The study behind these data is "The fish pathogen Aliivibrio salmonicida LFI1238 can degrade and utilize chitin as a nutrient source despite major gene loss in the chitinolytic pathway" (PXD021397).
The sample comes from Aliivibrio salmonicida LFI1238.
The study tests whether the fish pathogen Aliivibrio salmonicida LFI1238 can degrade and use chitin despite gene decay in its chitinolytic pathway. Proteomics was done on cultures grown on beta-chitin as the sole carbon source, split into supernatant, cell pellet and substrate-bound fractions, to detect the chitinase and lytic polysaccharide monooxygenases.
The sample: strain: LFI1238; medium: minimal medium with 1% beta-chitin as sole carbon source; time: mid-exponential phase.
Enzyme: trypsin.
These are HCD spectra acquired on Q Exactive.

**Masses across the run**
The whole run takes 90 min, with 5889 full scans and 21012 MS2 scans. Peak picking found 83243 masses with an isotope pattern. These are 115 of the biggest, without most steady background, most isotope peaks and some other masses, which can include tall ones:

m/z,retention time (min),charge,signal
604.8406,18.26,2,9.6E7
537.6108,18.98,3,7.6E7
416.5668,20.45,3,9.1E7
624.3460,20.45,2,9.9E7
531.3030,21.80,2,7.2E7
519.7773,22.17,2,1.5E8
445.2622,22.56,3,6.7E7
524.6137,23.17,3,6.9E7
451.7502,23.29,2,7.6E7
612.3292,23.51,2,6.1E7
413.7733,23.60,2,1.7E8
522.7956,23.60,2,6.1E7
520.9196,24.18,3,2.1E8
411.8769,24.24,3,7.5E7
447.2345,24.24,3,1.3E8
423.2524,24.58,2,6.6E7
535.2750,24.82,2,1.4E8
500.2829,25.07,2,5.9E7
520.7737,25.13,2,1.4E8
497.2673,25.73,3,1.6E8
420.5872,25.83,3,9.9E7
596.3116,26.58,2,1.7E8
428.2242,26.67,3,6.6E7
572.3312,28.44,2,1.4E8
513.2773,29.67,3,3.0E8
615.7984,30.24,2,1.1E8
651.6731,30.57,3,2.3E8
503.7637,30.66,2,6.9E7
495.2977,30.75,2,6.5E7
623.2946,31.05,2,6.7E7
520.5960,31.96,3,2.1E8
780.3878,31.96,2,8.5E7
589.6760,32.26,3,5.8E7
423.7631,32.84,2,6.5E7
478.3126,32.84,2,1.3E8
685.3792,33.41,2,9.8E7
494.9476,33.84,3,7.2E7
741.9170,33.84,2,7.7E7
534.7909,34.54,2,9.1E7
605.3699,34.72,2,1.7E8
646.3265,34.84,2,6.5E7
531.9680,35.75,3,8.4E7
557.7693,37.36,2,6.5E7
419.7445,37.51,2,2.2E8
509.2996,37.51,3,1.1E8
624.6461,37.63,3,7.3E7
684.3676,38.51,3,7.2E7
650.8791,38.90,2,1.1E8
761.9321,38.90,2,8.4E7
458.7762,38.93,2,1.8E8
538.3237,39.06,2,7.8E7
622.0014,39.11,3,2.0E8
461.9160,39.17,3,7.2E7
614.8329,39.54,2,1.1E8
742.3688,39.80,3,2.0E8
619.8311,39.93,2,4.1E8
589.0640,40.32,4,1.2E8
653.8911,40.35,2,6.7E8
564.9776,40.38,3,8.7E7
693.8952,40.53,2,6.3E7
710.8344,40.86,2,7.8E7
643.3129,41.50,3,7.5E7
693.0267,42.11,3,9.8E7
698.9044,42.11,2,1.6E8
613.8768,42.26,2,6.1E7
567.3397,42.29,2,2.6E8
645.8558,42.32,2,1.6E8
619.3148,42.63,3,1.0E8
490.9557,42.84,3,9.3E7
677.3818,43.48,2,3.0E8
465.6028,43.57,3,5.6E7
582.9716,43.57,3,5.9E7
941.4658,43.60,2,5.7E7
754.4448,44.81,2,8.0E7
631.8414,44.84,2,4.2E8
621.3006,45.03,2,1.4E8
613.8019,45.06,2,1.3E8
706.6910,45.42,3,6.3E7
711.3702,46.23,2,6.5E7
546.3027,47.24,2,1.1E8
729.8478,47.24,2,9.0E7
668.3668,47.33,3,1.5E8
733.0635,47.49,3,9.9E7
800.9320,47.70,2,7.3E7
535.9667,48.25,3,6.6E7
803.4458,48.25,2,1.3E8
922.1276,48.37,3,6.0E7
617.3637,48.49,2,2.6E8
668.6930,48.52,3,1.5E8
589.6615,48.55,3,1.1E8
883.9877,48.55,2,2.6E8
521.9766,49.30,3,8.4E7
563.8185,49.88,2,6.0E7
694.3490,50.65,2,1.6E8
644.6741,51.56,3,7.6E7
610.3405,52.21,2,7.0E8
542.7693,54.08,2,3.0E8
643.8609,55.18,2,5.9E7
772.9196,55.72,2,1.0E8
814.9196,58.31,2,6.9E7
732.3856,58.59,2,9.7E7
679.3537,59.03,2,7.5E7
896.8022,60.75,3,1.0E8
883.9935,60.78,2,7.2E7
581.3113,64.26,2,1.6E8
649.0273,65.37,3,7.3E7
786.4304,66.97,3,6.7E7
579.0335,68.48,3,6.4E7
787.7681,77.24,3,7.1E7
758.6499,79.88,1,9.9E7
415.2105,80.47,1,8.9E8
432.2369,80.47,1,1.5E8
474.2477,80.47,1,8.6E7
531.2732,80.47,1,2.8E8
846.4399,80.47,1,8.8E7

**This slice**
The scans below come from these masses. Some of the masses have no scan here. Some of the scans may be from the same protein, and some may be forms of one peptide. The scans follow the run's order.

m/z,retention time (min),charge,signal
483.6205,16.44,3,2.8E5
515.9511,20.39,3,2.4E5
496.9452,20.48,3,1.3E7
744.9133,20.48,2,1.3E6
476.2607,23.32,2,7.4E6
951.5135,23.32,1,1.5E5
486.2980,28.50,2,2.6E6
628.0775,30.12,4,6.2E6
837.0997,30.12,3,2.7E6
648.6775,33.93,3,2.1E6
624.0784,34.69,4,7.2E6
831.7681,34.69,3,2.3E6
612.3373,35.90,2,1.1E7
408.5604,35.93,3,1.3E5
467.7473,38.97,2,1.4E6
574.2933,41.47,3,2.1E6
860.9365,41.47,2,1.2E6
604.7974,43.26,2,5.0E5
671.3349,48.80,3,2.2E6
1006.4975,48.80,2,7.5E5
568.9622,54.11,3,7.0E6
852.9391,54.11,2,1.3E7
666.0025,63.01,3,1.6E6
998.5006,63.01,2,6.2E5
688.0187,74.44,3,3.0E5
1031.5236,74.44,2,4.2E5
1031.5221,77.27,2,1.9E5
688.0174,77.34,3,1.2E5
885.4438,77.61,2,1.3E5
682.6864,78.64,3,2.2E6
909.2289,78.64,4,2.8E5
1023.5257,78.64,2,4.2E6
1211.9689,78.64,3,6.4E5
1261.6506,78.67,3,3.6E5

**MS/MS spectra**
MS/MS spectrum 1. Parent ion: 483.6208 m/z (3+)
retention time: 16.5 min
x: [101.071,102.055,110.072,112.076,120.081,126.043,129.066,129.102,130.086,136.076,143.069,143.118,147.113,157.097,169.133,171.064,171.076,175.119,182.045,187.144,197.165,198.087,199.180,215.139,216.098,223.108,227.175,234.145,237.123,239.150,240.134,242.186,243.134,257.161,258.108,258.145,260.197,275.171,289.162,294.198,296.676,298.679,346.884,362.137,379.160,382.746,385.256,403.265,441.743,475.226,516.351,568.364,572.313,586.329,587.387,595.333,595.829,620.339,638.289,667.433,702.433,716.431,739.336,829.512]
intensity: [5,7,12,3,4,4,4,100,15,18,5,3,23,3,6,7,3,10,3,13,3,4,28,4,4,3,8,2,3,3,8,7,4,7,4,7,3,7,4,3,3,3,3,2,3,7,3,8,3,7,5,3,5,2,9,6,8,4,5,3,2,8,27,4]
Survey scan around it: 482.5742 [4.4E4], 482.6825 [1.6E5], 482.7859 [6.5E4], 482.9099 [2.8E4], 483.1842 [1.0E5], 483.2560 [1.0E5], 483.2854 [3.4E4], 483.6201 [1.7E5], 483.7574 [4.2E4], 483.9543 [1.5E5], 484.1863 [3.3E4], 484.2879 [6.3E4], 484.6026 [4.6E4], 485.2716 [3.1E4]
Sequences that fit: {"IKQSYLEAIKQK": 0.99}
Source protein: Phosphotransferase enzyme II, A component (VSAL_II0825, B6ES93)
Annotation: 101.07 -> immonium Q; 102.06 -> immonium E; 129.10 -> y1-H2O; 130.09 -> y1-NH3; 136.08 -> immonium Y; 147.11 -> y1; 242.19 -> b2; 257.16 -> y2-H2O; 258.15 -> y2-NH3; 275.17 -> y2; 294.20 -> y5++; 379.16 -> int QSY; 385.26 -> y3-H2O; 403.27 -> y3; 516.35 -> y4; 587.39 -> y5; 595.33 -> y10-H2O++; 595.83 -> y10-NH3++; 620.34 -> b5; 716.43 -> y6; 829.51 -> y7

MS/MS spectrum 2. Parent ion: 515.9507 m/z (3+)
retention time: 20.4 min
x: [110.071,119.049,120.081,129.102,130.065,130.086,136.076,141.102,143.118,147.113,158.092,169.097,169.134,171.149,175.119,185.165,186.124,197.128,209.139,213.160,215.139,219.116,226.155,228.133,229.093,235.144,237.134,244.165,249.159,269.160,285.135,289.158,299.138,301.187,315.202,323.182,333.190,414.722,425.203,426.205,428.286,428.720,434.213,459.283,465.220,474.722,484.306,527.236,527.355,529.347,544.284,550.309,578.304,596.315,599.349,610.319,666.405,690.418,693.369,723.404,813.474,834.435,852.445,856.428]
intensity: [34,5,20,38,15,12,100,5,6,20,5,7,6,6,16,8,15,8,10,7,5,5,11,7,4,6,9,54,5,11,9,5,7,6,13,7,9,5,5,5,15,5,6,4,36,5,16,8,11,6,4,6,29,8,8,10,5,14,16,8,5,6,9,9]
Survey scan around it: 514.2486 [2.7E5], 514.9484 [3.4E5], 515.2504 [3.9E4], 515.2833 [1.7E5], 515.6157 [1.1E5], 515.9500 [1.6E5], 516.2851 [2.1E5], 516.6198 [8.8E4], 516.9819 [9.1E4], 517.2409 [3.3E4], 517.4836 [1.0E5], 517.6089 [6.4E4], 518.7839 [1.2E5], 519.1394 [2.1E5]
Sequences that fit: {"HK(+57.02)EIGAYYVLAPK": 0.40, "H(+57.02)KEIGAYYVLAPK": 0.20, "(+57.02)-HKEIGAYYVLAPK": 0.15}
Source protein: Phosphotransferase enzyme II, A component (VSAL_II0825, B6ES93), if the peptide is right
Annotation (best match): 110.07 -> immonium H; 129.10 -> y1-H2O; 130.09 -> y1-NH3; 136.08 -> immonium Y; 141.10 -> int AP-CO; 147.11 -> y1; 169.10 -> int AP; 185.17 -> int VL-CO; 213.16 -> int VL; 226.16 -> y2-H2O; 244.17 -> y2; 315.20 -> y3; 323.18 -> b2; 426.21 -> int YYV; 428.29 -> y4; 428.72 -> b7++; 434.21 -> b3-H2O; 527.36 -> y5; 690.42 -> y6; 693.37 -> b6; 856.43 -> b7

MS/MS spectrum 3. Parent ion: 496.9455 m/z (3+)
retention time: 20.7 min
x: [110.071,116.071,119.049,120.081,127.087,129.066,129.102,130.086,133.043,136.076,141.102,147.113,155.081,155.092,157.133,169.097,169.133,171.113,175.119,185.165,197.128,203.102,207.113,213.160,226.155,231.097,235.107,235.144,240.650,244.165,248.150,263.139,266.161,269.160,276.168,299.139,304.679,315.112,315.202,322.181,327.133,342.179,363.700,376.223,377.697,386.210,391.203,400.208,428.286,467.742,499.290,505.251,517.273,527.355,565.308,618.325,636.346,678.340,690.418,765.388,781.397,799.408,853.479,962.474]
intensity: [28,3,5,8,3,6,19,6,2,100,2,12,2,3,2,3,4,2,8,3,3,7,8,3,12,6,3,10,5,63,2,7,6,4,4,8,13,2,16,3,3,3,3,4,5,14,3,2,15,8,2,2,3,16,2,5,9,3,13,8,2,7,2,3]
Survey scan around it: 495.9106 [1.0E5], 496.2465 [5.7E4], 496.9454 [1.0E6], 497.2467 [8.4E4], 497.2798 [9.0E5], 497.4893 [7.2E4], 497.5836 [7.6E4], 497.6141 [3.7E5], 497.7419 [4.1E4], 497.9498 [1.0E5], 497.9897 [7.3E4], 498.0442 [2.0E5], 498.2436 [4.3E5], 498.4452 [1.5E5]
Sequences that fit: {"HKEIGAYYVLAPK": 0.99}
Source protein: Phosphotransferase enzyme II, A component (VSAL_II0825, B6ES93)
Annotation: 110.07 -> immonium H; 129.07 -> int GA; 129.10 -> y1-H2O; 130.09 -> y1-NH3; 136.08 -> immonium Y; 141.10 -> int AP-CO; 147.11 -> y1; 169.10 -> int AP; 171.11 -> int IG; 185.17 -> int VL-CO; 207.11 -> int AY-CO; 213.16 -> int VL; 226.16 -> y2-H2O; 235.11 -> int AY; 235.14 -> int YV-CO; 244.17 -> y2; 248.15 -> b2-H2O; 263.14 -> int YV; 266.16 -> b2; 299.14 -> int YY-CO; 315.20 -> y3; 327.13 -> int YY; 376.22 -> int YVL; 391.20 -> b7-H2O++; 400.21 -> b7++; 428.29 -> y4; 527.36 -> y5; 565.31 -> b5; 636.35 -> b6; 690.42 -> y6; 781.40 -> b7-H2O; 799.41 -> b7; 853.48 -> y7; 962.47 -> b8

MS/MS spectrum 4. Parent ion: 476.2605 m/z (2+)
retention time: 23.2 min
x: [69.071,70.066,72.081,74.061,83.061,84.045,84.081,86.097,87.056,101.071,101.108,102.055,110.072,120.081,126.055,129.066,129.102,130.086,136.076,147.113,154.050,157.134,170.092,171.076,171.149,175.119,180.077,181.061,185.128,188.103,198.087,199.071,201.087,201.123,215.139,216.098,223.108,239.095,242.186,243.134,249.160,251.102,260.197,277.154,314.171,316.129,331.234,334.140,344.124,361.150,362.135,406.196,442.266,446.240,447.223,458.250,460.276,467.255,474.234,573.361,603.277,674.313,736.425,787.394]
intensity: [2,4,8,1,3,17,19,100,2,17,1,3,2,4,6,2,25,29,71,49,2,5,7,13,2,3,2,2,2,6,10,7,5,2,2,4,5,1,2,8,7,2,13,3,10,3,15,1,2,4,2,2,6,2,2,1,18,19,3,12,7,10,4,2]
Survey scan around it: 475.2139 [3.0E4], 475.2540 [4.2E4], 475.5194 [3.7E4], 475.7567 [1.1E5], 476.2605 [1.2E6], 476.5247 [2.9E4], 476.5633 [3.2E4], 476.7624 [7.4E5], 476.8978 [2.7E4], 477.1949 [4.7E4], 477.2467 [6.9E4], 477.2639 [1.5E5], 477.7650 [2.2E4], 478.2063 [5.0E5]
Sequences that fit: {"QSYLEAIK": 0.99}
Source protein: Phosphotransferase enzyme II, A component (VSAL_II0825, B6ES93)
Annotation: 84.05 -> immonium E-H2O; 84.08 -> immonium K-NH3; 86.10 -> immonium L/I; 101.07 -> a1; 101.11 -> immonium K; 102.06 -> immonium E; 129.10 -> y1-H2O; 130.09 -> y1-NH3; 136.08 -> immonium Y; 147.11 -> y1; 157.13 -> int AI-CO; 185.13 -> int AI; 188.10 -> a2; 198.09 -> b2-H2O; 199.07 -> b2-NH3; 201.09 -> int EA; 215.14 -> int LE-CO; 216.10 -> b2; 223.11 -> int SY-CO; 242.19 -> y2-H2O; 243.13 -> int LE; 249.16 -> int YL-CO; 251.10 -> int SY; 260.20 -> y2; 277.15 -> int YL; 314.17 -> int LEA; 331.23 -> y3; 361.15 -> b3-H2O; 362.14 -> b3-NH3; 406.20 -> int YLE; 442.27 -> y4-H2O; 460.28 -> y4; 467.26 -> prec-H2O++; 474.23 -> b4-H2O; 573.36 -> y5; 603.28 -> b5-H2O; 674.31 -> b6-H2O; 736.43 -> y6; 787.39 -> b7-H2O

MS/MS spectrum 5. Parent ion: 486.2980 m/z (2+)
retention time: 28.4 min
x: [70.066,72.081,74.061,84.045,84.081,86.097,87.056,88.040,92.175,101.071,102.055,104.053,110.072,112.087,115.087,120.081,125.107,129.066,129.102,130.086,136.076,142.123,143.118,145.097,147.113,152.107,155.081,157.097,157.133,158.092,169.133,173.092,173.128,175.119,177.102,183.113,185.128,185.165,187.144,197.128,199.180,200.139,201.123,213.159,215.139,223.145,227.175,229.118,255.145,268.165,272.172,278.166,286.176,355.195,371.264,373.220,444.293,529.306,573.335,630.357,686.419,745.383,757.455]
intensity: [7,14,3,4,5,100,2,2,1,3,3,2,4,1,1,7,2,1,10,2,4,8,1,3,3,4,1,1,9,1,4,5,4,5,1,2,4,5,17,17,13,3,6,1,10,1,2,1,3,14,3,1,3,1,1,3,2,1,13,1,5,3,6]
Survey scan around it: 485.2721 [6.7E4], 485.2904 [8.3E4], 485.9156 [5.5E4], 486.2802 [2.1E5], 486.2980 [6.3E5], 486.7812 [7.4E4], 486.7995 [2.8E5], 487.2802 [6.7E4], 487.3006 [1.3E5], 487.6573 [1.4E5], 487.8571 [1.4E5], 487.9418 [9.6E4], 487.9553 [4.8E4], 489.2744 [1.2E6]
Sequences that fit: {"SLVIAELAR": 0.80}
Source protein: Helicase (DEAD/DEAH box helicase) (VSAL_I2082, B6EI30), if the peptide is right
Annotation: 72.08 -> immonium V; 84.05 -> immonium E-H2O; 86.10 -> immonium L/I; 102.06 -> immonium E; 112.09 -> immonium R-NH3; 158.09 -> y1-NH3; 173.13 -> a2; 175.12 -> y1; 183.11 -> b2-H2O; 201.12 -> b2

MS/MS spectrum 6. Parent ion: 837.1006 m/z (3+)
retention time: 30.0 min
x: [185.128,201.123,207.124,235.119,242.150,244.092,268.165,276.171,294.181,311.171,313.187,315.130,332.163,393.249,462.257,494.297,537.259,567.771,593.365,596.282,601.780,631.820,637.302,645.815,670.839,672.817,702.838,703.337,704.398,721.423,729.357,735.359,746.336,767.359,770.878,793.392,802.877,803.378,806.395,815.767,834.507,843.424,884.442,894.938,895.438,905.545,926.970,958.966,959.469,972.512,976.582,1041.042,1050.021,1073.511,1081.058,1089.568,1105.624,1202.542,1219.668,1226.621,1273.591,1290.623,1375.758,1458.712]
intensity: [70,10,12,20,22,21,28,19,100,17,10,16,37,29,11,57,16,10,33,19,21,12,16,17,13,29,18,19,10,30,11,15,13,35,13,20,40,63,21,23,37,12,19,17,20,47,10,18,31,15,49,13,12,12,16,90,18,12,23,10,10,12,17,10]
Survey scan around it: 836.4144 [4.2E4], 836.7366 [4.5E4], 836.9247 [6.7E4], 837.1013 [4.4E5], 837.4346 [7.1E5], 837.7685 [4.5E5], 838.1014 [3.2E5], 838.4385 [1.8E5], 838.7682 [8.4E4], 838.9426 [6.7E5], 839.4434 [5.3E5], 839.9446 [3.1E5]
Sequences that fit: {"IAM(+15.99)PHARPEDGVNEAALQVTVFK": 0.99}
Source protein: Phosphotransferase enzyme II, A component (VSAL_II0825, B6ES93)
Annotation: 185.13 -> b2; 201.12 -> int VT; 207.12 -> int PH-CO; 235.12 -> int PH; 242.15 -> int LQ; 244.09 -> int NE; 268.17 -> b3-CH4SO; 276.17 -> y2-H2O; 294.18 -> y2; 313.19 -> int ALQ; 315.13 -> int NEA; 332.16 -> b3; 393.25 -> y3; 462.26 -> int PHAR; 494.30 -> y4; 567.77 -> b10++; 593.37 -> y5; 596.28 -> b11++; 645.82 -> b12++; 702.84 -> b13++; 703.34 -> b13++ iso1; 704.40 -> y6-NH3; 721.42 -> y6; 767.36 -> b14++; 802.88 -> b15++; 803.38 -> b15++ iso1; 815.77 -> prec-CH4SO+++; 834.51 -> y7; 894.94 -> b17++; 895.44 -> b17++ iso1; 905.55 -> y8; 958.97 -> b18++; 959.47 -> b18++ iso1; 972.51 -> y18++; 976.58 -> y9; 1041.04 -> y19++; 1050.02 -> b20-H2O++; 1081.06 -> y20-NH3++; 1089.57 -> y20++; 1105.62 -> y10; 1219.67 -> y11; 1226.62 -> b12-CH4SO; 1273.59 -> b12-NH3; 1290.62 -> b12; 1375.76 -> y13

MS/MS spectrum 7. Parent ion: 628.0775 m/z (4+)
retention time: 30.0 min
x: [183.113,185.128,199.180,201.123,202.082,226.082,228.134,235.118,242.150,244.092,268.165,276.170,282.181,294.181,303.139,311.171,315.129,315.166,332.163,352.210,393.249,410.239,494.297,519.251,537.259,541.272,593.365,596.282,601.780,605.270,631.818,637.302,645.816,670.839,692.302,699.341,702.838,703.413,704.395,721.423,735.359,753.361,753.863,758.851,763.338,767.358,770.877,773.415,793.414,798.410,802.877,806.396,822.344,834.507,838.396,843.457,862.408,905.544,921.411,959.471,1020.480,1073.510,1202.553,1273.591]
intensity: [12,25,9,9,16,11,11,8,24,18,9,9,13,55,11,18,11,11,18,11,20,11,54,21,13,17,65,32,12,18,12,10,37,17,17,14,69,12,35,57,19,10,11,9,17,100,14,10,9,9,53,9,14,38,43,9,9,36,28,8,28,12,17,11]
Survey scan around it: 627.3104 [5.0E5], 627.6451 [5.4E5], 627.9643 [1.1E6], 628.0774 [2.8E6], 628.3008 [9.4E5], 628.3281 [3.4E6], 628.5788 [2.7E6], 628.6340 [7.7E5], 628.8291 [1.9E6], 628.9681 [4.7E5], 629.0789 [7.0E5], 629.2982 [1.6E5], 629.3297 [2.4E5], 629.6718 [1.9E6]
The same neutral mass as scan 6, at another charge and at about the same time. Shared peaks include that scan's b15++, y2, y3, y4, y5, y6, y7 and y8.
Sequences that fit: {"IAM(+15.99)PHARPEDGVNEAALQVTVFK": 0.99}
Source protein: Phosphotransferase enzyme II, A component (VSAL_II0825, B6ES93)
Annotation: 183.11 -> int VT-H2O; 185.13 -> b2; 201.12 -> int VT; 226.08 -> int NE-H2O; 228.13 -> int QV; 235.12 -> int PH; 242.15 -> int LQ; 244.09 -> int NE; 268.17 -> b3-CH4SO; 276.17 -> y2-H2O; 294.18 -> y2; 315.13 -> int NEA; 332.16 -> b3; 352.21 -> y6-H2O++; 393.25 -> y3; 494.30 -> y4; 593.37 -> y5; 596.28 -> b11++; 645.82 -> b12++; 702.84 -> b13++; 703.41 -> y6-H2O; 704.40 -> y6-NH3; 721.42 -> y6; 758.85 -> b14-NH3++; 767.36 -> b14++; 793.41 -> b7; 802.88 -> b15++; 834.51 -> y7; 838.40 -> b16++; 905.54 -> y8; 1273.59 -> b12-NH3

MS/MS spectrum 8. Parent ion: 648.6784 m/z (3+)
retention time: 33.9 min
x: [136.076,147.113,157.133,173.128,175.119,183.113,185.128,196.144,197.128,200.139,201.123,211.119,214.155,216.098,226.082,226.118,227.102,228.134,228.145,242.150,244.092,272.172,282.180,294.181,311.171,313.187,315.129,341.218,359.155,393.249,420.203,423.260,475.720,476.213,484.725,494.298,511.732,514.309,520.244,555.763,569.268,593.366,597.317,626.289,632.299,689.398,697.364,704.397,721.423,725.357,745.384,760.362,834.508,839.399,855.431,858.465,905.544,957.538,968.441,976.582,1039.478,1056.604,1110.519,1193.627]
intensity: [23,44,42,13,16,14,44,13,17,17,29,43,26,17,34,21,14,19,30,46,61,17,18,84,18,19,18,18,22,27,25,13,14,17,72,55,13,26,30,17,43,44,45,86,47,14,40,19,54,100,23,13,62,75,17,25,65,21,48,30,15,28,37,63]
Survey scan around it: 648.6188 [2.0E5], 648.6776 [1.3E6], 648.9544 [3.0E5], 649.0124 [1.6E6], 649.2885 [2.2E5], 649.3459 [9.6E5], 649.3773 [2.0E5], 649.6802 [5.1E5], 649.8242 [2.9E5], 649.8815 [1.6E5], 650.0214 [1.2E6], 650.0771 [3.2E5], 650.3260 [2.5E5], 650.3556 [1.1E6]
Compared with scan 6, the neutral mass is about 565.27 Da lighter. Recurring here: scan 6's y2, y3, y4, y5, y6, y7, y8 and y9. Shifted by that mass, divided by the ion's charge: that scan's b12 to 725.36 (b7 here), b13++ to 420.20 (b8++ here), b14++ to 484.73 (b9++ here), b15++ to 520.24 (b10++ here).
Sequences that fit: {"ARPEDGVNEAALQVTVFK": 0.99}
Source protein: Phosphotransferase enzyme II, A component (VSAL_II0825, B6ES93)
Annotation: 147.11 -> y1; 157.13 -> int AL-CO; 173.13 -> int VT-CO; 183.11 -> int VT-H2O; 185.13 -> int AL; 197.13 -> y3++; 200.14 -> int QV-CO; 201.12 -> int VT; 211.12 -> b2-NH3; 214.16 -> int LQ-CO; 216.10 -> int NE-CO; 226.08 -> int NE-H2O; 227.10 -> int PE; 228.13 -> int QV; 228.15 -> b2; 242.15 -> int LQ; 244.09 -> int NE; 294.18 -> y2; 313.19 -> int ALQ; 315.13 -> int NEA; 341.22 -> int LQV; 393.25 -> y3; 420.20 -> b8++; 475.72 -> b9-H2O++; 476.21 -> b9-NH3++; 484.73 -> b9++; 494.30 -> y4; 511.73 -> b10-NH3++; 520.24 -> b10++; 555.76 -> b11++; 569.27 -> b5; 593.37 -> y5; 626.29 -> b6; 697.36 -> a7; 704.40 -> y6-NH3; 721.42 -> y6; 725.36 -> b7; 834.51 -> y7; 839.40 -> b8; 905.54 -> y8; 968.44 -> b9; 976.58 -> y9; 1039.48 -> b10; 1110.52 -> b11

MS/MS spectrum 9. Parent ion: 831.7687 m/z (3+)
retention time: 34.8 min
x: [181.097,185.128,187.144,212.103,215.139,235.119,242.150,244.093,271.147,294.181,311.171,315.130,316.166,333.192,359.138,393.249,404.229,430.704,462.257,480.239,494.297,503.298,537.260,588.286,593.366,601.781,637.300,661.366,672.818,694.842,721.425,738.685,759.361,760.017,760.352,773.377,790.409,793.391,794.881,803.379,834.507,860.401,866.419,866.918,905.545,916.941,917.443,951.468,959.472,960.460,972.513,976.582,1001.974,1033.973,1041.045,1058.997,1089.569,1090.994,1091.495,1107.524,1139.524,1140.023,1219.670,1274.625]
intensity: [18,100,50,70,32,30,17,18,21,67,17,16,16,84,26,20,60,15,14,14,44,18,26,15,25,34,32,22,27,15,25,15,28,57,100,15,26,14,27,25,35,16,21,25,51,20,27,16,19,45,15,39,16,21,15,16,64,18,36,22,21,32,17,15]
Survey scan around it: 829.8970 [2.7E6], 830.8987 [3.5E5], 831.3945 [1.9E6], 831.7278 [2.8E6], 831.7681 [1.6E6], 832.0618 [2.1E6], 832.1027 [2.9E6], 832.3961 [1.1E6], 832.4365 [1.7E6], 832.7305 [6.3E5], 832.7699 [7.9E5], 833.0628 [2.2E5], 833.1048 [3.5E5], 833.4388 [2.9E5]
Relative to scan 6, this peptide measures about 16.00 Da lighter. The peaks in common include scan 6's y6, y7, y8, y9, y11, y18++, y19++ and y20++. Shifted by that mass, divided by the ion's charge: scan 6's b3 to 316.17, b11++ to 588.29, b12 to 1274.63, b13++ to 694.84, b14++ to 759.36.
Sequences that fit: {"IAMPHARPEDGVNEAALQVTVFK": 0.99}
Source protein: Phosphotransferase enzyme II, A component (VSAL_II0825, B6ES93)
Annotation: 185.13 -> b2; 294.18 -> y2; 315.13 -> int NEA; 316.17 -> b3; 393.25 -> y3; 462.26 -> int PHAR; 494.30 -> y4; 588.29 -> b11++; 593.37 -> y5; 694.84 -> b13++; 721.43 -> y6; 759.36 -> b14++; 794.88 -> b15++; 834.51 -> y7; 905.55 -> y8; 972.51 -> y18++; 976.58 -> y9; 1041.05 -> y19++; 1089.57 -> y20++; 1219.67 -> y11; 1274.63 -> b12
Probable co-eluting peptide: LTPNM(+15.99)STWRPC(+57.02)DQVESAVAWK, charge 3, m/z 831.39; its peaks: 215.14 -> b2; 333.19 -> y2; 404.23 -> y3; 503.30 -> y4; 661.37 -> y6; 790.41 -> y7

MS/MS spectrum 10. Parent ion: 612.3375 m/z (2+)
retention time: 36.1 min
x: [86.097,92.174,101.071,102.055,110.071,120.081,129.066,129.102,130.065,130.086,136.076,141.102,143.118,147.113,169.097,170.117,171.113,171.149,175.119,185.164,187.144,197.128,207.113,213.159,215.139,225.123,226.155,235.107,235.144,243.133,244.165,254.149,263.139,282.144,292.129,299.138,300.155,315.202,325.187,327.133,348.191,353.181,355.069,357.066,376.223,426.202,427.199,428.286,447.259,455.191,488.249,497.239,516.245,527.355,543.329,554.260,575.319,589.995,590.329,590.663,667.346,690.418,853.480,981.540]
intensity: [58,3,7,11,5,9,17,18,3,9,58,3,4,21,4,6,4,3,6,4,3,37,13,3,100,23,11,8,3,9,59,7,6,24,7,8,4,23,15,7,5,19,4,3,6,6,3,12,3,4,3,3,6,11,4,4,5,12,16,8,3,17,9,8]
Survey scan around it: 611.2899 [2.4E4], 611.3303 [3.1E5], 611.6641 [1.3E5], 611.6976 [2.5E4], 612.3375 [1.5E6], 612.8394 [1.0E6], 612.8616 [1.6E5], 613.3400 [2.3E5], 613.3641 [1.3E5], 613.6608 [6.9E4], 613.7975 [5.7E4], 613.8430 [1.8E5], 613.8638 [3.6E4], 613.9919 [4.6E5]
Compared with scan 3, this peptide measures about 265.15 Da lighter. Recurring here: scan 3's y1, y2, y3, y4, y5, y6 and y7. Moved by the same mass: that scan's b5 to 300.16 (b3 here).
Sequences that fit: {"EIGAYYVLAPK": 0.99}
Source protein: Phosphotransferase enzyme II, A component (VSAL_II0825, B6ES93)
Annotation: 86.10 -> immonium L/I; 101.07 -> int GA-CO; 102.06 -> a1; 129.07 -> int GA; 129.10 -> y1-H2O; 130.09 -> y1-NH3; 136.08 -> immonium Y; 141.10 -> int AP-CO; 143.12 -> int IG-CO; 147.11 -> y1; 169.10 -> int AP; 171.11 -> int IG; 185.16 -> int VL-CO; 207.11 -> int AY-CO; 213.16 -> int VL; 215.14 -> a2; 225.12 -> b2-H2O; 226.16 -> y2-H2O; 235.11 -> int AY; 235.14 -> int YV-CO; 243.13 -> b2; 244.17 -> y2; 263.14 -> int YV; 282.14 -> b3-H2O; 292.13 -> int GAY; 299.14 -> int YY-CO; 300.16 -> b3; 315.20 -> y3; 327.13 -> int YY; 353.18 -> b4-H2O; 376.22 -> int YVL; 426.20 -> int YYV; 428.29 -> y4; 447.26 -> int YVLA; 455.19 -> int GAYY; 497.24 -> int AYYV; 516.25 -> b5-H2O; 527.36 -> y5; 690.42 -> y6; 853.48 -> y7; 981.54 -> y9

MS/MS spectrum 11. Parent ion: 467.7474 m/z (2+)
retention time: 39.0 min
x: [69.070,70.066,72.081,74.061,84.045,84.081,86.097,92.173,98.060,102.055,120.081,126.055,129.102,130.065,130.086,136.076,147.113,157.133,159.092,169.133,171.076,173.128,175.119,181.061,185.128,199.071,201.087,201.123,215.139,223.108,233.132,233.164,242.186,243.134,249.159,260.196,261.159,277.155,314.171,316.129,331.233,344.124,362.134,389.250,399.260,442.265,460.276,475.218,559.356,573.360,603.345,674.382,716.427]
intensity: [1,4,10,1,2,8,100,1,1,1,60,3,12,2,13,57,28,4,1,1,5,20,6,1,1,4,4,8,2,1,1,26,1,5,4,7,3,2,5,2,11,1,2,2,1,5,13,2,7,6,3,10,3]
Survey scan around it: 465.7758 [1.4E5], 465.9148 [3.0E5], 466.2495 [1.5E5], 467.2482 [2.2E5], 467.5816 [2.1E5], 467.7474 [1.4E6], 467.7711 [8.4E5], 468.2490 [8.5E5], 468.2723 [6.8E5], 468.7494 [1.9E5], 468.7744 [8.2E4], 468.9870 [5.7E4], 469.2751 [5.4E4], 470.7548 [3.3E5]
Compared with scan 4, the neutral mass is about 17.03 Da lighter. The peaks in common include scan 4's y1, y2, y3, y4 and y5. Shifted by that mass: that scan's b2 to 199.07.
Sequences that fit: {"(-17.03)-QSYLEAIK": 0.99}
Source protein: Phosphotransferase enzyme II, A component (VSAL_II0825, B6ES93)
Annotation: 84.05 -> a1; 84.08 -> immonium K-NH3; 86.10 -> immonium L/I; 102.06 -> immonium E; 129.10 -> y1-H2O; 130.09 -> y1-NH3; 136.08 -> immonium Y; 147.11 -> y1; 157.13 -> int AI-CO; 171.08 -> a2; 181.06 -> b2-H2O; 185.13 -> int AI; 199.07 -> b2; 201.09 -> int EA; 215.14 -> int LE-CO; 242.19 -> y2-H2O; 243.13 -> int LE; 249.16 -> int YL-CO; 260.20 -> y2; 277.16 -> int YL; 314.17 -> int LEA; 331.23 -> y3; 344.12 -> b3-H2O; 362.13 -> b3; 442.27 -> y4-H2O; 460.28 -> y4; 475.22 -> b4; 573.36 -> y5

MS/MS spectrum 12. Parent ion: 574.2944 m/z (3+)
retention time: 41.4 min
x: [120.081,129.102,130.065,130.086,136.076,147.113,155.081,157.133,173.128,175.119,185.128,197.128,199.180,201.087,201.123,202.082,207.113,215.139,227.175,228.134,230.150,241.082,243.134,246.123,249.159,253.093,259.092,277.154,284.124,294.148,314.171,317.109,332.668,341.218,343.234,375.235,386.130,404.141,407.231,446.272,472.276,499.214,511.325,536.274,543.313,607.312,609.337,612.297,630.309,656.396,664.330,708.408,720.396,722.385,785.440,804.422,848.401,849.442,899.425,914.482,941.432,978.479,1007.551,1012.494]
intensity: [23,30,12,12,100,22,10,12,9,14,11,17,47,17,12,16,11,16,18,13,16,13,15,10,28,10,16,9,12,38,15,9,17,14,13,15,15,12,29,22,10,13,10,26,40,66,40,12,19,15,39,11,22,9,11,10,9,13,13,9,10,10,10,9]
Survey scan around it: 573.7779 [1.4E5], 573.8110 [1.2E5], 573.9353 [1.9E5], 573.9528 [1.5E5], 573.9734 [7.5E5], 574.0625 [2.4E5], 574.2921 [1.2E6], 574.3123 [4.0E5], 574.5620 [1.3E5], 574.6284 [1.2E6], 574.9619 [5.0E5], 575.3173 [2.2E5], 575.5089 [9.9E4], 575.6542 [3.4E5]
Sequences that fit: {"IINSDSIEEIAEIM(+15.99)K": 0.99}
Source protein: Phosphotransferase enzyme II, A component (VSAL_II0825, B6ES93)
Annotation: 129.10 -> y1-H2O; 130.09 -> y1-NH3; 147.11 -> y1; 199.18 -> a2; 227.18 -> b2; 230.15 -> y2-CH4SO; 294.15 -> y2; 314.17 -> int EIA; 317.11 -> int NSD; 341.22 -> b3; 343.23 -> y3-CH4SO; 404.14 -> int NSDS; 407.23 -> y3; 472.28 -> y4-CH4SO; 536.27 -> y4; 543.31 -> y5-CH4SO; 607.31 -> y5; 612.30 -> b6-H2O; 630.31 -> b6; 656.40 -> y6-CH4SO; 720.40 -> y6; 785.44 -> y7-CH4SO; 849.44 -> y7; 914.48 -> y8-CH4SO; 978.48 -> y8

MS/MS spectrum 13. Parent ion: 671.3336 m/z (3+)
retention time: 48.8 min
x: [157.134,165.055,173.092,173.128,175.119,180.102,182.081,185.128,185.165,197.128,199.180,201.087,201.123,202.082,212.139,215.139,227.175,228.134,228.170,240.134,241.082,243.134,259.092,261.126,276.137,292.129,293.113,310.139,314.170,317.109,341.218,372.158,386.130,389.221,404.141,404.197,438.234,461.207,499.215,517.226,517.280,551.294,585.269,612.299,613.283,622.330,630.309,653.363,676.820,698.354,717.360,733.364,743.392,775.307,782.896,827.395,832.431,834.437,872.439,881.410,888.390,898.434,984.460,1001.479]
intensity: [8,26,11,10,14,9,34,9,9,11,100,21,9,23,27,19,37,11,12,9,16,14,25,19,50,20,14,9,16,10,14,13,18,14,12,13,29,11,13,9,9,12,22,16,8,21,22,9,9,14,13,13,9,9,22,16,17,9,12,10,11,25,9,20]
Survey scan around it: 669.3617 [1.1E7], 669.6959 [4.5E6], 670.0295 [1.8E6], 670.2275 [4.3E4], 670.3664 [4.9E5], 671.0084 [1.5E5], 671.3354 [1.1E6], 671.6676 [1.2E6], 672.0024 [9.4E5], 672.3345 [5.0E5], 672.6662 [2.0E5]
Against scan 12, this peptide measures about 291.12 Da heavier. Shared peaks include that scan's b2, b3 and b6. Moved by the same mass: scan 12's y1 to 438.23 (y3 here), y2 to 585.27 (y4 here), y3 to 698.35 (y5 here), y4 to 827.40 (y6 here), y5 to 898.43 (y7 here).
Sequences that fit: {"IINSDSIEEIAEIM(+15.99)KQY": 0.99}
Source protein: Phosphotransferase enzyme II, A component (VSAL_II0825, B6ES93)
Annotation: 182.08 -> y1; 199.18 -> a2; 227.18 -> b2; 292.13 -> y2-H2O; 293.11 -> y2-NH3; 310.14 -> y2; 314.17 -> int EIA; 317.11 -> int NSD; 341.22 -> b3; 389.22 -> int IM(+15.99)K; 404.14 -> int NSDS; 404.20 -> int M(+15.99)KQ; 438.23 -> y3; 461.21 -> int AEIM(+15.99); 517.28 -> int IM(+15.99)KQ; 585.27 -> y4; 612.30 -> b6-H2O; 613.28 -> b6-NH3; 630.31 -> b6; 698.35 -> y5; 743.39 -> b7; 827.40 -> y6; 834.44 -> y7-CH4SO; 872.44 -> b8; 881.41 -> y7-NH3; 898.43 -> y7; 984.46 -> b9-NH3; 1001.48 -> b9

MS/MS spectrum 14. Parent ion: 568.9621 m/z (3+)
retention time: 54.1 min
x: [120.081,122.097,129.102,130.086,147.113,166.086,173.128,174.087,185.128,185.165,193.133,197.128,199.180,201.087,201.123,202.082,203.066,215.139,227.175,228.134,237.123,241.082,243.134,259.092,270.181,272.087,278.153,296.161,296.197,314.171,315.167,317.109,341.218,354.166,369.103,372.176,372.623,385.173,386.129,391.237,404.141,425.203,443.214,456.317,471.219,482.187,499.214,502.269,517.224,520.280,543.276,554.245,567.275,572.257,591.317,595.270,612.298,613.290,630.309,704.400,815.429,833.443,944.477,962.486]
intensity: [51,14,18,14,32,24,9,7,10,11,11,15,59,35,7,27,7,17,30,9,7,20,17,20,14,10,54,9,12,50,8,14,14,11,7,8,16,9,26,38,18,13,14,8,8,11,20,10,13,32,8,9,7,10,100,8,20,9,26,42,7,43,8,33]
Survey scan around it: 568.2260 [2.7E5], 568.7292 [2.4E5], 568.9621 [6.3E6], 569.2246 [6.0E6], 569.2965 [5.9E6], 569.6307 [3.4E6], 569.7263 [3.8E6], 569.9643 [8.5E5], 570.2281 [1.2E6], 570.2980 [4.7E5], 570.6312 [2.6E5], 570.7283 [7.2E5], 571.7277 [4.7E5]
Against scan 12, this peptide measures about 16.00 Da lighter. Shared peaks include that scan's b2, b3, b6 and y1. Shifted by that mass: that scan's y2 to 278.15, y3 to 391.24, y4 to 520.28, y5 to 591.32, y6 to 704.40.
Sequences that fit: {"IINSDSIEEIAEIMK": 0.99}
Source protein: Phosphotransferase enzyme II, A component (VSAL_II0825, B6ES93)
Annotation: 129.10 -> y1-H2O; 130.09 -> y1-NH3; 147.11 -> y1; 173.13 -> int SI-CO; 174.09 -> int NS-CO; 185.13 -> int IA; 199.18 -> a2; 201.09 -> int AE; 201.12 -> int SI; 202.08 -> int NS; 203.07 -> int SD; 215.14 -> int IE-CO; 227.18 -> b2; 228.13 -> int IN; 241.08 -> int EE-H2O; 243.13 -> int IE; 259.09 -> int EE; 278.15 -> y2; 296.16 -> y5++; 314.17 -> int EIA; 315.17 -> int INS; 317.11 -> int NSD; 341.22 -> b3; 354.17 -> int IEE-H2O; 372.18 -> int IEE; 391.24 -> y3; 404.14 -> int NSDS; 443.21 -> int EEIA; 502.27 -> y4-H2O; 520.28 -> y4; 543.28 -> b5; 591.32 -> y5; 612.30 -> b6-H2O; 630.31 -> b6; 704.40 -> y6; 815.43 -> y7-H2O; 833.44 -> y7; 944.48 -> y8-H2O; 962.49 -> y8

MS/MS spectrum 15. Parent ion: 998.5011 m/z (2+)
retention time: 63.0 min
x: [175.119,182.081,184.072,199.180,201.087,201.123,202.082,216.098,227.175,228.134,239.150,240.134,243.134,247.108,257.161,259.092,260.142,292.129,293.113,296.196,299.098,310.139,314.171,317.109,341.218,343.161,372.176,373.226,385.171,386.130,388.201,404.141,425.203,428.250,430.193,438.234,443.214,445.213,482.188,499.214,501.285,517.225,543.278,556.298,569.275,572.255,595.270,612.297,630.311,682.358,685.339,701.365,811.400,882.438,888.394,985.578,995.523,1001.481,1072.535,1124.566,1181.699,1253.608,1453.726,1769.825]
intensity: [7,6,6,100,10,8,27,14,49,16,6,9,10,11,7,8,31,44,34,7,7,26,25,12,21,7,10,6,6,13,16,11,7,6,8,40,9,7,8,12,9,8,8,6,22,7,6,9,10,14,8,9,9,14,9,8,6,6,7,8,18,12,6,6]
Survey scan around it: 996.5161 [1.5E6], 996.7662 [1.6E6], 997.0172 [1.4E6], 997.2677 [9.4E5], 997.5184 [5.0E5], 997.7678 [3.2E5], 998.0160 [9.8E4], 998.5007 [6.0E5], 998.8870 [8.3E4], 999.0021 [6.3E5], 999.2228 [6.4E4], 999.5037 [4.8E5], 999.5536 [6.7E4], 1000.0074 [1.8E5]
Compared with scan 13, the neutral mass is about 15.99 Da lighter. The peaks in common include that scan's b2, b3, b6, b9, y1, y2 and y3. Moved by the same mass: scan 13's y4 to 569.28, y5 to 682.36, y6 to 811.40, y7 to 882.44.
Sequences that fit: {"IINSDSIEEIAEIMKQY": 0.99}
Source protein: Phosphotransferase enzyme II, A component (VSAL_II0825, B6ES93)
Annotation: 182.08 -> y1; 184.07 -> int NS-H2O; 199.18 -> a2; 201.09 -> int AE; 201.12 -> int SI; 202.08 -> int NS; 227.18 -> b2; 228.13 -> int IN; 243.13 -> int IE; 257.16 -> int KQ; 259.09 -> int EE; 260.14 -> int MK; 292.13 -> y2-H2O; 293.11 -> y2-NH3; 299.10 -> int NSD-H2O; 310.14 -> y2; 314.17 -> int EIA; 317.11 -> int NSD; 341.22 -> b3; 372.18 -> int IEE; 373.23 -> int IMK; 388.20 -> int MKQ; 404.14 -> int NSDS; 428.25 -> b4; 430.19 -> int INSD; 438.23 -> y3; 443.21 -> int EEIA; 445.21 -> int AEIM; 501.29 -> int IMKQ; 543.28 -> b5; 569.28 -> y4; 612.30 -> b6-H2O; 630.31 -> b6; 682.36 -> y5; 811.40 -> y6; 882.44 -> y7; 995.52 -> y8; 1001.48 -> b9; 1124.57 -> y9; 1253.61 -> y10; 1453.73 -> y12; 1769.83 -> y15

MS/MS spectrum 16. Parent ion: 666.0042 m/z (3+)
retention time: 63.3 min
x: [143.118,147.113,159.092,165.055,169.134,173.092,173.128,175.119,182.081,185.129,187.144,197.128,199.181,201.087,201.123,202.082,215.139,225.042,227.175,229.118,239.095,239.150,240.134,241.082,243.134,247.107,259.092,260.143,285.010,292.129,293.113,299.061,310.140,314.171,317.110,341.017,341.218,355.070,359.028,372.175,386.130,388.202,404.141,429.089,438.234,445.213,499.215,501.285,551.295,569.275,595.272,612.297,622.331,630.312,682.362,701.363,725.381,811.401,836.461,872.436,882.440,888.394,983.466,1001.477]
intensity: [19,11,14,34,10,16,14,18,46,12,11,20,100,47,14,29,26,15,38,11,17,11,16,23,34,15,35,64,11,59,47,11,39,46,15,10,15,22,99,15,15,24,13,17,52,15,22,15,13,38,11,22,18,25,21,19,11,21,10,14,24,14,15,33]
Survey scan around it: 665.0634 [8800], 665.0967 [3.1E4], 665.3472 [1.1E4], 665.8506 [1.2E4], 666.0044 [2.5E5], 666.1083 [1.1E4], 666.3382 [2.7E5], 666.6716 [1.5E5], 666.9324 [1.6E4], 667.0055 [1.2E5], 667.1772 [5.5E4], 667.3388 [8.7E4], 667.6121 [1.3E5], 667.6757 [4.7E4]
The same neutral mass as scan 15, in a different charge state and at about the same time. Shared peaks include that scan's b9, y1, y2, y3, y4, y5, y6 and y7.
Sequences that fit: {"IINSDSIEEIAEIMKQY": 0.99}
Source protein: Phosphotransferase enzyme II, A component (VSAL_II0825, B6ES93)
Annotation: 182.08 -> y1; 199.18 -> a2; 227.18 -> b2; 292.13 -> y2-H2O; 293.11 -> y2-NH3; 310.14 -> y2; 314.17 -> int EIA; 317.11 -> int NSD; 341.22 -> b3; 372.18 -> int IEE; 388.20 -> int MKQ; 404.14 -> int NSDS; 438.23 -> y3; 445.21 -> int AEIM; 501.29 -> int IMKQ; 569.28 -> y4; 612.30 -> b6-H2O; 630.31 -> b6; 682.36 -> y5; 725.38 -> b7-H2O; 811.40 -> y6; 872.44 -> b8; 882.44 -> y7; 983.47 -> b9-H2O; 1001.48 -> b9

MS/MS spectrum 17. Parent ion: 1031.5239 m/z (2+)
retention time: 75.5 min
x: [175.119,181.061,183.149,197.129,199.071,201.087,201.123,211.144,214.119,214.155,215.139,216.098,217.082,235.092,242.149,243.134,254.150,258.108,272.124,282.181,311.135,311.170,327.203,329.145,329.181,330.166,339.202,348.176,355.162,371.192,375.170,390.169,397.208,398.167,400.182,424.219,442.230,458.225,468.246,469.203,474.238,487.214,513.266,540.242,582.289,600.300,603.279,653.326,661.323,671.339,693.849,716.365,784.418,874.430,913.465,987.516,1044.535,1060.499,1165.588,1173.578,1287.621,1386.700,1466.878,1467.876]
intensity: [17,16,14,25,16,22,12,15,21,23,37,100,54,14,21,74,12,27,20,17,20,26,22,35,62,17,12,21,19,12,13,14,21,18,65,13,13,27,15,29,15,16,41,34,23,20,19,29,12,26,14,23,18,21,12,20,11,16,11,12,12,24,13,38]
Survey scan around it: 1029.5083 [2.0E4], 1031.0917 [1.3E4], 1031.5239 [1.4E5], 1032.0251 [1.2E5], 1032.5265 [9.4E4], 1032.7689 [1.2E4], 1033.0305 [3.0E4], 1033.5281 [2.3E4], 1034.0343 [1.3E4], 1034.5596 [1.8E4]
Sequences that fit: {"GAEAALSALEM(+15.99)INVLSQIES": 0.99}
Source protein: 6,7-dimethyl-8-ribityllumazine synthase (ribH, B6EI99)
Annotation: 217.08 -> y2-H2O; 235.09 -> y2; 258.11 -> b3; 272.12 -> int AEA; 311.14 -> b4-H2O; 311.17 -> int LSQ-H2O; 327.20 -> int INV; 329.15 -> b4; 329.18 -> int LSQ; 330.17 -> y3-H2O; 348.18 -> y3; 371.19 -> int QIE; 375.17 -> int M(+15.99)IN; 390.17 -> int LEM(+15.99); 400.18 -> b5; 458.23 -> y4-H2O; 474.24 -> int M(+15.99)INV; 513.27 -> b6; 582.29 -> b7-H2O; 600.30 -> b7; 653.33 -> b8-H2O; 671.34 -> b8; 784.42 -> b9; 913.47 -> b10; 1060.50 -> b11; 1173.58 -> b12; 1287.62 -> b13; 1386.70 -> b14

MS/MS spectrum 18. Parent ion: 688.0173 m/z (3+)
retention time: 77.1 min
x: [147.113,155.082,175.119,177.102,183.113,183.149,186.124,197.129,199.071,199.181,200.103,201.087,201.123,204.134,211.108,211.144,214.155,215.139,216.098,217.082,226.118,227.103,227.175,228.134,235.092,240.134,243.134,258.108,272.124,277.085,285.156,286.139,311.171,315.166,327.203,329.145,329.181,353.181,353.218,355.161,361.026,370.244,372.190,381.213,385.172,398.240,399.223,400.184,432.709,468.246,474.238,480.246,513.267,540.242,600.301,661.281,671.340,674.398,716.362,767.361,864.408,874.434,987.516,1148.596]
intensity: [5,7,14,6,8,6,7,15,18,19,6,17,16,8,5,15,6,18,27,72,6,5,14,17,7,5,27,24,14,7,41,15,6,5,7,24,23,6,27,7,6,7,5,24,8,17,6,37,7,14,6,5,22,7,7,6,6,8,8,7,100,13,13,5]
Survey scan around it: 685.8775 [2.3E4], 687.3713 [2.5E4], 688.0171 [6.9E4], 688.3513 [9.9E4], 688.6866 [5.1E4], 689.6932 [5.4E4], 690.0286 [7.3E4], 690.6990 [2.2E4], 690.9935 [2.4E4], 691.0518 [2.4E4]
Same neutral mass as scan 17, at another charge, but 2 min later. Recurring here: scan 17's b3, b4, b5, b6, b7, b8 and y2.
Sequences that fit: {"GAEAALSALEM(+15.99)INVLSQIES": 0.90}
Source protein: 6,7-dimethyl-8-ribityllumazine synthase (ribH, B6EI99)
Annotation: 217.08 -> y2-H2O; 235.09 -> y2; 258.11 -> b3; 272.12 -> int AEA; 311.17 -> int LSQ-H2O; 327.20 -> int INV; 329.15 -> b4; 329.18 -> int LSQ; 372.19 -> a5; 400.18 -> b5; 474.24 -> int M(+15.99)INV; 513.27 -> b6; 600.30 -> b7; 671.34 -> b8

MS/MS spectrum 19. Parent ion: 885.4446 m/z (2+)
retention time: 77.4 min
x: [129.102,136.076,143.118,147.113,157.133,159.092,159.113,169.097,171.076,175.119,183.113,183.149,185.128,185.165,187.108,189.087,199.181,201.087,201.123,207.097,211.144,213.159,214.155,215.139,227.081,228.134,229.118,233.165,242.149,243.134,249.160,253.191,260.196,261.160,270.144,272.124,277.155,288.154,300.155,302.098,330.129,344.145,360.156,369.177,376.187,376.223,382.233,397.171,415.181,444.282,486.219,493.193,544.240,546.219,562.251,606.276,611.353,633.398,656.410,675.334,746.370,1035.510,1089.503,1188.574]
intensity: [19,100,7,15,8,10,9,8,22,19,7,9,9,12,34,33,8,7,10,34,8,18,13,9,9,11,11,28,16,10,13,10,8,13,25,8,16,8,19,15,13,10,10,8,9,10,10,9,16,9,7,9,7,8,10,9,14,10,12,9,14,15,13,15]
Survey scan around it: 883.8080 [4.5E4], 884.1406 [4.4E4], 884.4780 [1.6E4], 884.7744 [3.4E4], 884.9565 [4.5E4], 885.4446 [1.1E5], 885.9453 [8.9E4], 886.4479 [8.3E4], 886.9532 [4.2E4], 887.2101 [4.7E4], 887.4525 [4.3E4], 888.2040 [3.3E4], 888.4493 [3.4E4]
Sequences that fit: unassigned

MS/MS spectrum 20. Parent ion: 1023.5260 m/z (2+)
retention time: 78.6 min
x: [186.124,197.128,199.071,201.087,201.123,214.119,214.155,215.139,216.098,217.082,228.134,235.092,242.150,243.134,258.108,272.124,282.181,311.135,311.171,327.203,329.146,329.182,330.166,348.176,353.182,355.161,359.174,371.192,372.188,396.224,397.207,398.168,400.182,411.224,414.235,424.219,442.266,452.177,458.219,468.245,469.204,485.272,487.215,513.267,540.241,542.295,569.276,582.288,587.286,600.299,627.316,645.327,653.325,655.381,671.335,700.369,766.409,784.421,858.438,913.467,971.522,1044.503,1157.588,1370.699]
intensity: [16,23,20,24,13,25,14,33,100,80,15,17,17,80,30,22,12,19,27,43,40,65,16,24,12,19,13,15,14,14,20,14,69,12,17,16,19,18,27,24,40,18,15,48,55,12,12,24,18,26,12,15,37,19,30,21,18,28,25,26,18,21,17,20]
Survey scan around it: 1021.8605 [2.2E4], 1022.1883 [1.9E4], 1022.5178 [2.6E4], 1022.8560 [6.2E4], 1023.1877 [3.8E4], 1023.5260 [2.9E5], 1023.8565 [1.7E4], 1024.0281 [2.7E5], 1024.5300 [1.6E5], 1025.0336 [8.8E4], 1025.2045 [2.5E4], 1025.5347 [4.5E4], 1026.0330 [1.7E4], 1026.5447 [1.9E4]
Against scan 18, this peptide measures about 15.99 Da lighter. The peaks in common include that scan's b3, b4, b5, b6, b7, b8 and y2.
Sequences that fit: {"GAEAALSALEMINVLSQIES": 0.99}
Source protein: 6,7-dimethyl-8-ribityllumazine synthase (ribH, B6EI99)
Annotation: 217.08 -> y2-H2O; 235.09 -> y2; 258.11 -> b3; 272.12 -> int AEA; 311.14 -> b4-H2O; 311.17 -> int LSQ-H2O; 327.20 -> int INV; 329.15 -> b4; 329.18 -> int LSQ; 330.17 -> y3-H2O; 348.18 -> y3; 353.18 -> int QIE-H2O; 359.17 -> int MIN; 371.19 -> int QIE; 372.19 -> a5; 400.18 -> b5; 414.24 -> int NVLS; 442.27 -> int LSQI; 485.27 -> a6; 513.27 -> b6; 582.29 -> b7-H2O; 600.30 -> b7; 653.33 -> b8-H2O; 671.34 -> b8; 766.41 -> b9-H2O; 784.42 -> b9; 913.47 -> b10; 1044.50 -> b11; 1157.59 -> b12; 1370.70 -> b14

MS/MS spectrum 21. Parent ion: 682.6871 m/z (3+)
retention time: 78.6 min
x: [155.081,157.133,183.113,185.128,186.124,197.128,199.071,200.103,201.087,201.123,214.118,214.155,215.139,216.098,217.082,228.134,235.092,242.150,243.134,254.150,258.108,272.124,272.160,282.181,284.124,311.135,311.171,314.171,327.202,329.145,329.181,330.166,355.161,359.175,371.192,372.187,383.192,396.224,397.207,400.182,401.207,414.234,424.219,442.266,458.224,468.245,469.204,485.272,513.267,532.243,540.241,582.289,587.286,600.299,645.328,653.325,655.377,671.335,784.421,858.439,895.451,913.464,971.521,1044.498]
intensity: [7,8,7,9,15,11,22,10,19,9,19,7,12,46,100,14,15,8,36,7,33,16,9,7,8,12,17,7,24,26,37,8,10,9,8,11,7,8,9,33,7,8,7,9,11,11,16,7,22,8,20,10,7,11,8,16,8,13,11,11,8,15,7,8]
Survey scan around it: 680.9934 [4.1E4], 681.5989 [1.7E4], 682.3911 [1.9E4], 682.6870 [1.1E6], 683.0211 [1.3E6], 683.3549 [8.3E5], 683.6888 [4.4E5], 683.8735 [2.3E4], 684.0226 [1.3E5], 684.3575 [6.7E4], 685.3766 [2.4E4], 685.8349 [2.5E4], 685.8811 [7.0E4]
Same neutral mass as scan 20, at another charge and at about the same time. Recurring here: that scan's b5, b6, b7, b8, b9, b10, b11 and y2.
Sequences that fit: {"GAEAALSALEMINVLSQIES": 0.99}
Source protein: 6,7-dimethyl-8-ribityllumazine synthase (ribH, B6EI99)
Annotation: 217.08 -> y2-H2O; 235.09 -> y2; 254.15 -> int ALS-H2O; 258.11 -> b3; 272.12 -> int AEA; 272.16 -> int ALS; 311.14 -> b4-H2O; 311.17 -> int LSQ-H2O; 314.17 -> int ALE; 327.20 -> int INV; 329.15 -> b4; 329.18 -> int LSQ; 330.17 -> y3-H2O; 359.18 -> int MIN; 371.19 -> int QIE; 372.19 -> a5; 400.18 -> b5; 414.23 -> int NVLS; 442.27 -> int LSQI; 458.22 -> y4-H2O; 485.27 -> a6; 513.27 -> b6; 582.29 -> b7-H2O; 600.30 -> b7; 653.33 -> b8-H2O; 671.34 -> b8; 784.42 -> b9; 895.45 -> b10-H2O; 913.46 -> b10; 1044.50 -> b11

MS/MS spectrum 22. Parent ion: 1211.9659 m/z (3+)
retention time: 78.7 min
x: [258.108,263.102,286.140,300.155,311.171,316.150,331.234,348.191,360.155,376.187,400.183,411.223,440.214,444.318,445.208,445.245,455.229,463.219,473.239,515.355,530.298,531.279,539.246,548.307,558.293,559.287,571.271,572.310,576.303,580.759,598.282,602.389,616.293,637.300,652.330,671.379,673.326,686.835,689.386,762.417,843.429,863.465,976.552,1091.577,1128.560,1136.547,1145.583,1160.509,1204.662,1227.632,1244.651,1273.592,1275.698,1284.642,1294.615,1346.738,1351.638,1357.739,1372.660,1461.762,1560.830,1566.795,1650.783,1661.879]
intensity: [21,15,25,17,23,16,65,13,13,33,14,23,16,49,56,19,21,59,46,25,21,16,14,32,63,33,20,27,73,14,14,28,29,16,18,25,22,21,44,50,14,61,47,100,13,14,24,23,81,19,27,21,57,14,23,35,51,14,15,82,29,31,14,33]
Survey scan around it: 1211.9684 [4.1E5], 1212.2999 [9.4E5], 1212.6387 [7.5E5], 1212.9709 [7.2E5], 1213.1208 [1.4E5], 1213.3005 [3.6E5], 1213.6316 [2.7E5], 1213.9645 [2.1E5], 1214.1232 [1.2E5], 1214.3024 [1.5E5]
Sequences that fit: {"SLFDLIGNDGIVITSAENLTVDAALDLTC(+57.02)SALLAK": 0.99}
Source protein: Phosphotransferase enzyme II, A component (VSAL_II0825, B6ES93)
Annotation: 258.11 -> int DAA; 263.10 -> int FD; 286.14 -> int DGI; 300.16 -> int ALD; 316.15 -> int TVD; 331.23 -> y3; 348.19 -> b3; 376.19 -> int LFD; 400.18 -> int IGND; 444.32 -> y4; 445.21 -> b4-H2O; 463.22 -> b4; 515.36 -> y5; 548.31 -> a5; 558.29 -> b5-H2O; 576.30 -> b5; 602.39 -> y6; 671.38 -> b6-H2O; 689.39 -> b6; 762.42 -> y7; 843.43 -> b8-NH3; 863.47 -> y8; 976.55 -> y9; 1091.58 -> y10; 1128.56 -> b11-NH3; 1145.58 -> b11; 1204.66 -> y11; 1227.63 -> b12-NH3; 1244.65 -> b12; 1275.70 -> y12; 1346.74 -> y13; 1357.74 -> b13; 1461.76 -> y14; 1560.83 -> y15; 1661.88 -> y16

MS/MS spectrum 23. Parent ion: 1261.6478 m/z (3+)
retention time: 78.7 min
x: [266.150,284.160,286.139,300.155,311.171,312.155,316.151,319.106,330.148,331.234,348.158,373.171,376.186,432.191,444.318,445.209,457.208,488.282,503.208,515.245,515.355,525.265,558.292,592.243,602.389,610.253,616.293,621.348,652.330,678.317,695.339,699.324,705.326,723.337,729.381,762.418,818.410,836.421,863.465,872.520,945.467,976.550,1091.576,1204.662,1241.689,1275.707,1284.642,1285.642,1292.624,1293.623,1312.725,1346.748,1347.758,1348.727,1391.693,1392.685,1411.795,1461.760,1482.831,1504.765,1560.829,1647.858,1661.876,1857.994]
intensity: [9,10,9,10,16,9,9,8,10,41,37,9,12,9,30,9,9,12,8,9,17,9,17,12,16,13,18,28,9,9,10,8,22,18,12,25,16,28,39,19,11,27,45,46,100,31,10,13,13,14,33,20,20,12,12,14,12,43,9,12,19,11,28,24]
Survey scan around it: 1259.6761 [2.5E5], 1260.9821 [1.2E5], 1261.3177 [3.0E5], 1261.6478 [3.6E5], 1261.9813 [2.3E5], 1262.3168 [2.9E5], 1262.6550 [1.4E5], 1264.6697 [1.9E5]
Sequences that fit: {"M(+15.99)SLFDLIGNDGIVITSAENLTVDAALDLTC(+57.02)SALLAK selected as M+2": 0.85, "M(+15.99)SLFDLIGNDGIVITSAEN(+0.98)LTVDAALDLTC(+57.02)SALLAK selected as M+1": 0.10}
Source protein: Phosphotransferase enzyme II, A component (VSAL_II0825, B6ES93)
Annotation (best match): 284.16 -> b3-CH4SO; 286.14 -> int DGI; 300.16 -> int ALD; 316.15 -> int TVD; 319.11 -> int C(+57.02)SA; 330.15 -> b3-H2O; 331.23 -> y3; 348.16 -> b3; 376.19 -> int LFD; 432.19 -> int C(+57.02)SAL; 444.32 -> y4; 515.36 -> y5; 592.24 -> b5-H2O; 602.39 -> y6; 610.25 -> b5; 695.34 -> a6; 705.33 -> b6-H2O; 723.34 -> b6; 762.42 -> y7; 818.41 -> b7-H2O; 836.42 -> b7; 863.47 -> y8; 976.55 -> y9; 1091.58 -> y10; 1204.66 -> y11; 1275.71 -> y12; 1292.62 -> b12; 1293.62 -> b12 iso1; 1391.69 -> b13; 1392.69 -> b13 iso1; 1461.76 -> y14; 1504.77 -> b14; 1560.83 -> y15; 1661.88 -> y16

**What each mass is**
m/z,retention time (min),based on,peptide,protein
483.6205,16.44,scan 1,IKQSYLEAIKQK,"Phosphotransferase enzyme II, A component (B6ES93)"
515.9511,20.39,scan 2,HK(+57.02)EIGAYYVLAPK (only a guess),"Phosphotransferase enzyme II, A component (B6ES93), if the peptide is right"
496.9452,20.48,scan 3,HKEIGAYYVLAPK,"Phosphotransferase enzyme II, A component (B6ES93)"
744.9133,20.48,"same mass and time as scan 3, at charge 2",HKEIGAYYVLAPK,"Phosphotransferase enzyme II, A component (B6ES93)"
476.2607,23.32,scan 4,QSYLEAIK,"Phosphotransferase enzyme II, A component (B6ES93)"
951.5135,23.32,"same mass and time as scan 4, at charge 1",QSYLEAIK,"Phosphotransferase enzyme II, A component (B6ES93)"
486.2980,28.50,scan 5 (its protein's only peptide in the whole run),SLVIAELAR (uncertain),"Helicase (DEAD/DEAH box helicase) (B6EI30), if the peptide is right (rests on one peptide)"
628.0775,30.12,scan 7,IAM(+15.99)PHARPEDGVNEAALQVTVFK,"Phosphotransferase enzyme II, A component (B6ES93)"
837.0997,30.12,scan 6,IAM(+15.99)PHARPEDGVNEAALQVTVFK,"Phosphotransferase enzyme II, A component (B6ES93)"
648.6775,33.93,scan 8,ARPEDGVNEAALQVTVFK,"Phosphotransferase enzyme II, A component (B6ES93)"
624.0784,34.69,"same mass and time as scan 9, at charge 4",IAMPHARPEDGVNEAALQVTVFK,"Phosphotransferase enzyme II, A component (B6ES93)"
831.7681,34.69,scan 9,IAMPHARPEDGVNEAALQVTVFK,"Phosphotransferase enzyme II, A component (B6ES93)"
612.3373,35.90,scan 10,EIGAYYVLAPK,"Phosphotransferase enzyme II, A component (B6ES93)"
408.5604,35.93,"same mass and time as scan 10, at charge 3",EIGAYYVLAPK,"Phosphotransferase enzyme II, A component (B6ES93)"
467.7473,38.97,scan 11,(-17.03)-QSYLEAIK,"Phosphotransferase enzyme II, A component (B6ES93)"
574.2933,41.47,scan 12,IINSDSIEEIAEIM(+15.99)K,"Phosphotransferase enzyme II, A component (B6ES93)"
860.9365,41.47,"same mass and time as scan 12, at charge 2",IINSDSIEEIAEIM(+15.99)K,"Phosphotransferase enzyme II, A component (B6ES93)"
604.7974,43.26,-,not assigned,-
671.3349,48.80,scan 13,IINSDSIEEIAEIM(+15.99)KQY,"Phosphotransferase enzyme II, A component (B6ES93)"
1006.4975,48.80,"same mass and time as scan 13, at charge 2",IINSDSIEEIAEIM(+15.99)KQY,"Phosphotransferase enzyme II, A component (B6ES93)"
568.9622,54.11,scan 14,IINSDSIEEIAEIMK,"Phosphotransferase enzyme II, A component (B6ES93)"
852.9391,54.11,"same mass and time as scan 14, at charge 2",IINSDSIEEIAEIMK,"Phosphotransferase enzyme II, A component (B6ES93)"
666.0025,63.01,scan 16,IINSDSIEEIAEIMKQY,"Phosphotransferase enzyme II, A component (B6ES93)"
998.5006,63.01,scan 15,IINSDSIEEIAEIMKQY,"Phosphotransferase enzyme II, A component (B6ES93)"
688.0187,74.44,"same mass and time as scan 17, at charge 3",GAEAALSALEM(+15.99)INVLSQIES,ribH
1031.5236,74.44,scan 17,GAEAALSALEM(+15.99)INVLSQIES,ribH
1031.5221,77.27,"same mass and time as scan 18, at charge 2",GAEAALSALEM(+15.99)INVLSQIES,ribH
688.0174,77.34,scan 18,GAEAALSALEM(+15.99)INVLSQIES,ribH
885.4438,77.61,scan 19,not assigned,-
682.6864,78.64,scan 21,GAEAALSALEMINVLSQIES,ribH
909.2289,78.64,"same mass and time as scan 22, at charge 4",SLFDLIGNDGIVITSAENLTVDAALDLTC(+57.02)SALLAK,"Phosphotransferase enzyme II, A component (B6ES93)"
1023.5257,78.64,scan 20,GAEAALSALEMINVLSQIES,ribH
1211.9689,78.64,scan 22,SLFDLIGNDGIVITSAENLTVDAALDLTC(+57.02)SALLAK,"Phosphotransferase enzyme II, A component (B6ES93)"
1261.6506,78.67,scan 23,M(+15.99)SLFDLIGNDGIVITSAENLTVDAALDLTC(+57.02)SALLAK selected as M+2,"Phosphotransferase enzyme II, A component (B6ES93)"

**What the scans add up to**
- Scans 1, 3, 4, 6, 7, 8, 9, 10, 11, 12, 13, 14, 15, 16, 22 and 23: 10 peptides of Phosphotransferase enzyme II, A component (VSAL_II0825, B6ES93). These scans cover residues 1-36, 39-86 and 133-149 of its 149 residues. Scan 2 may belong here too.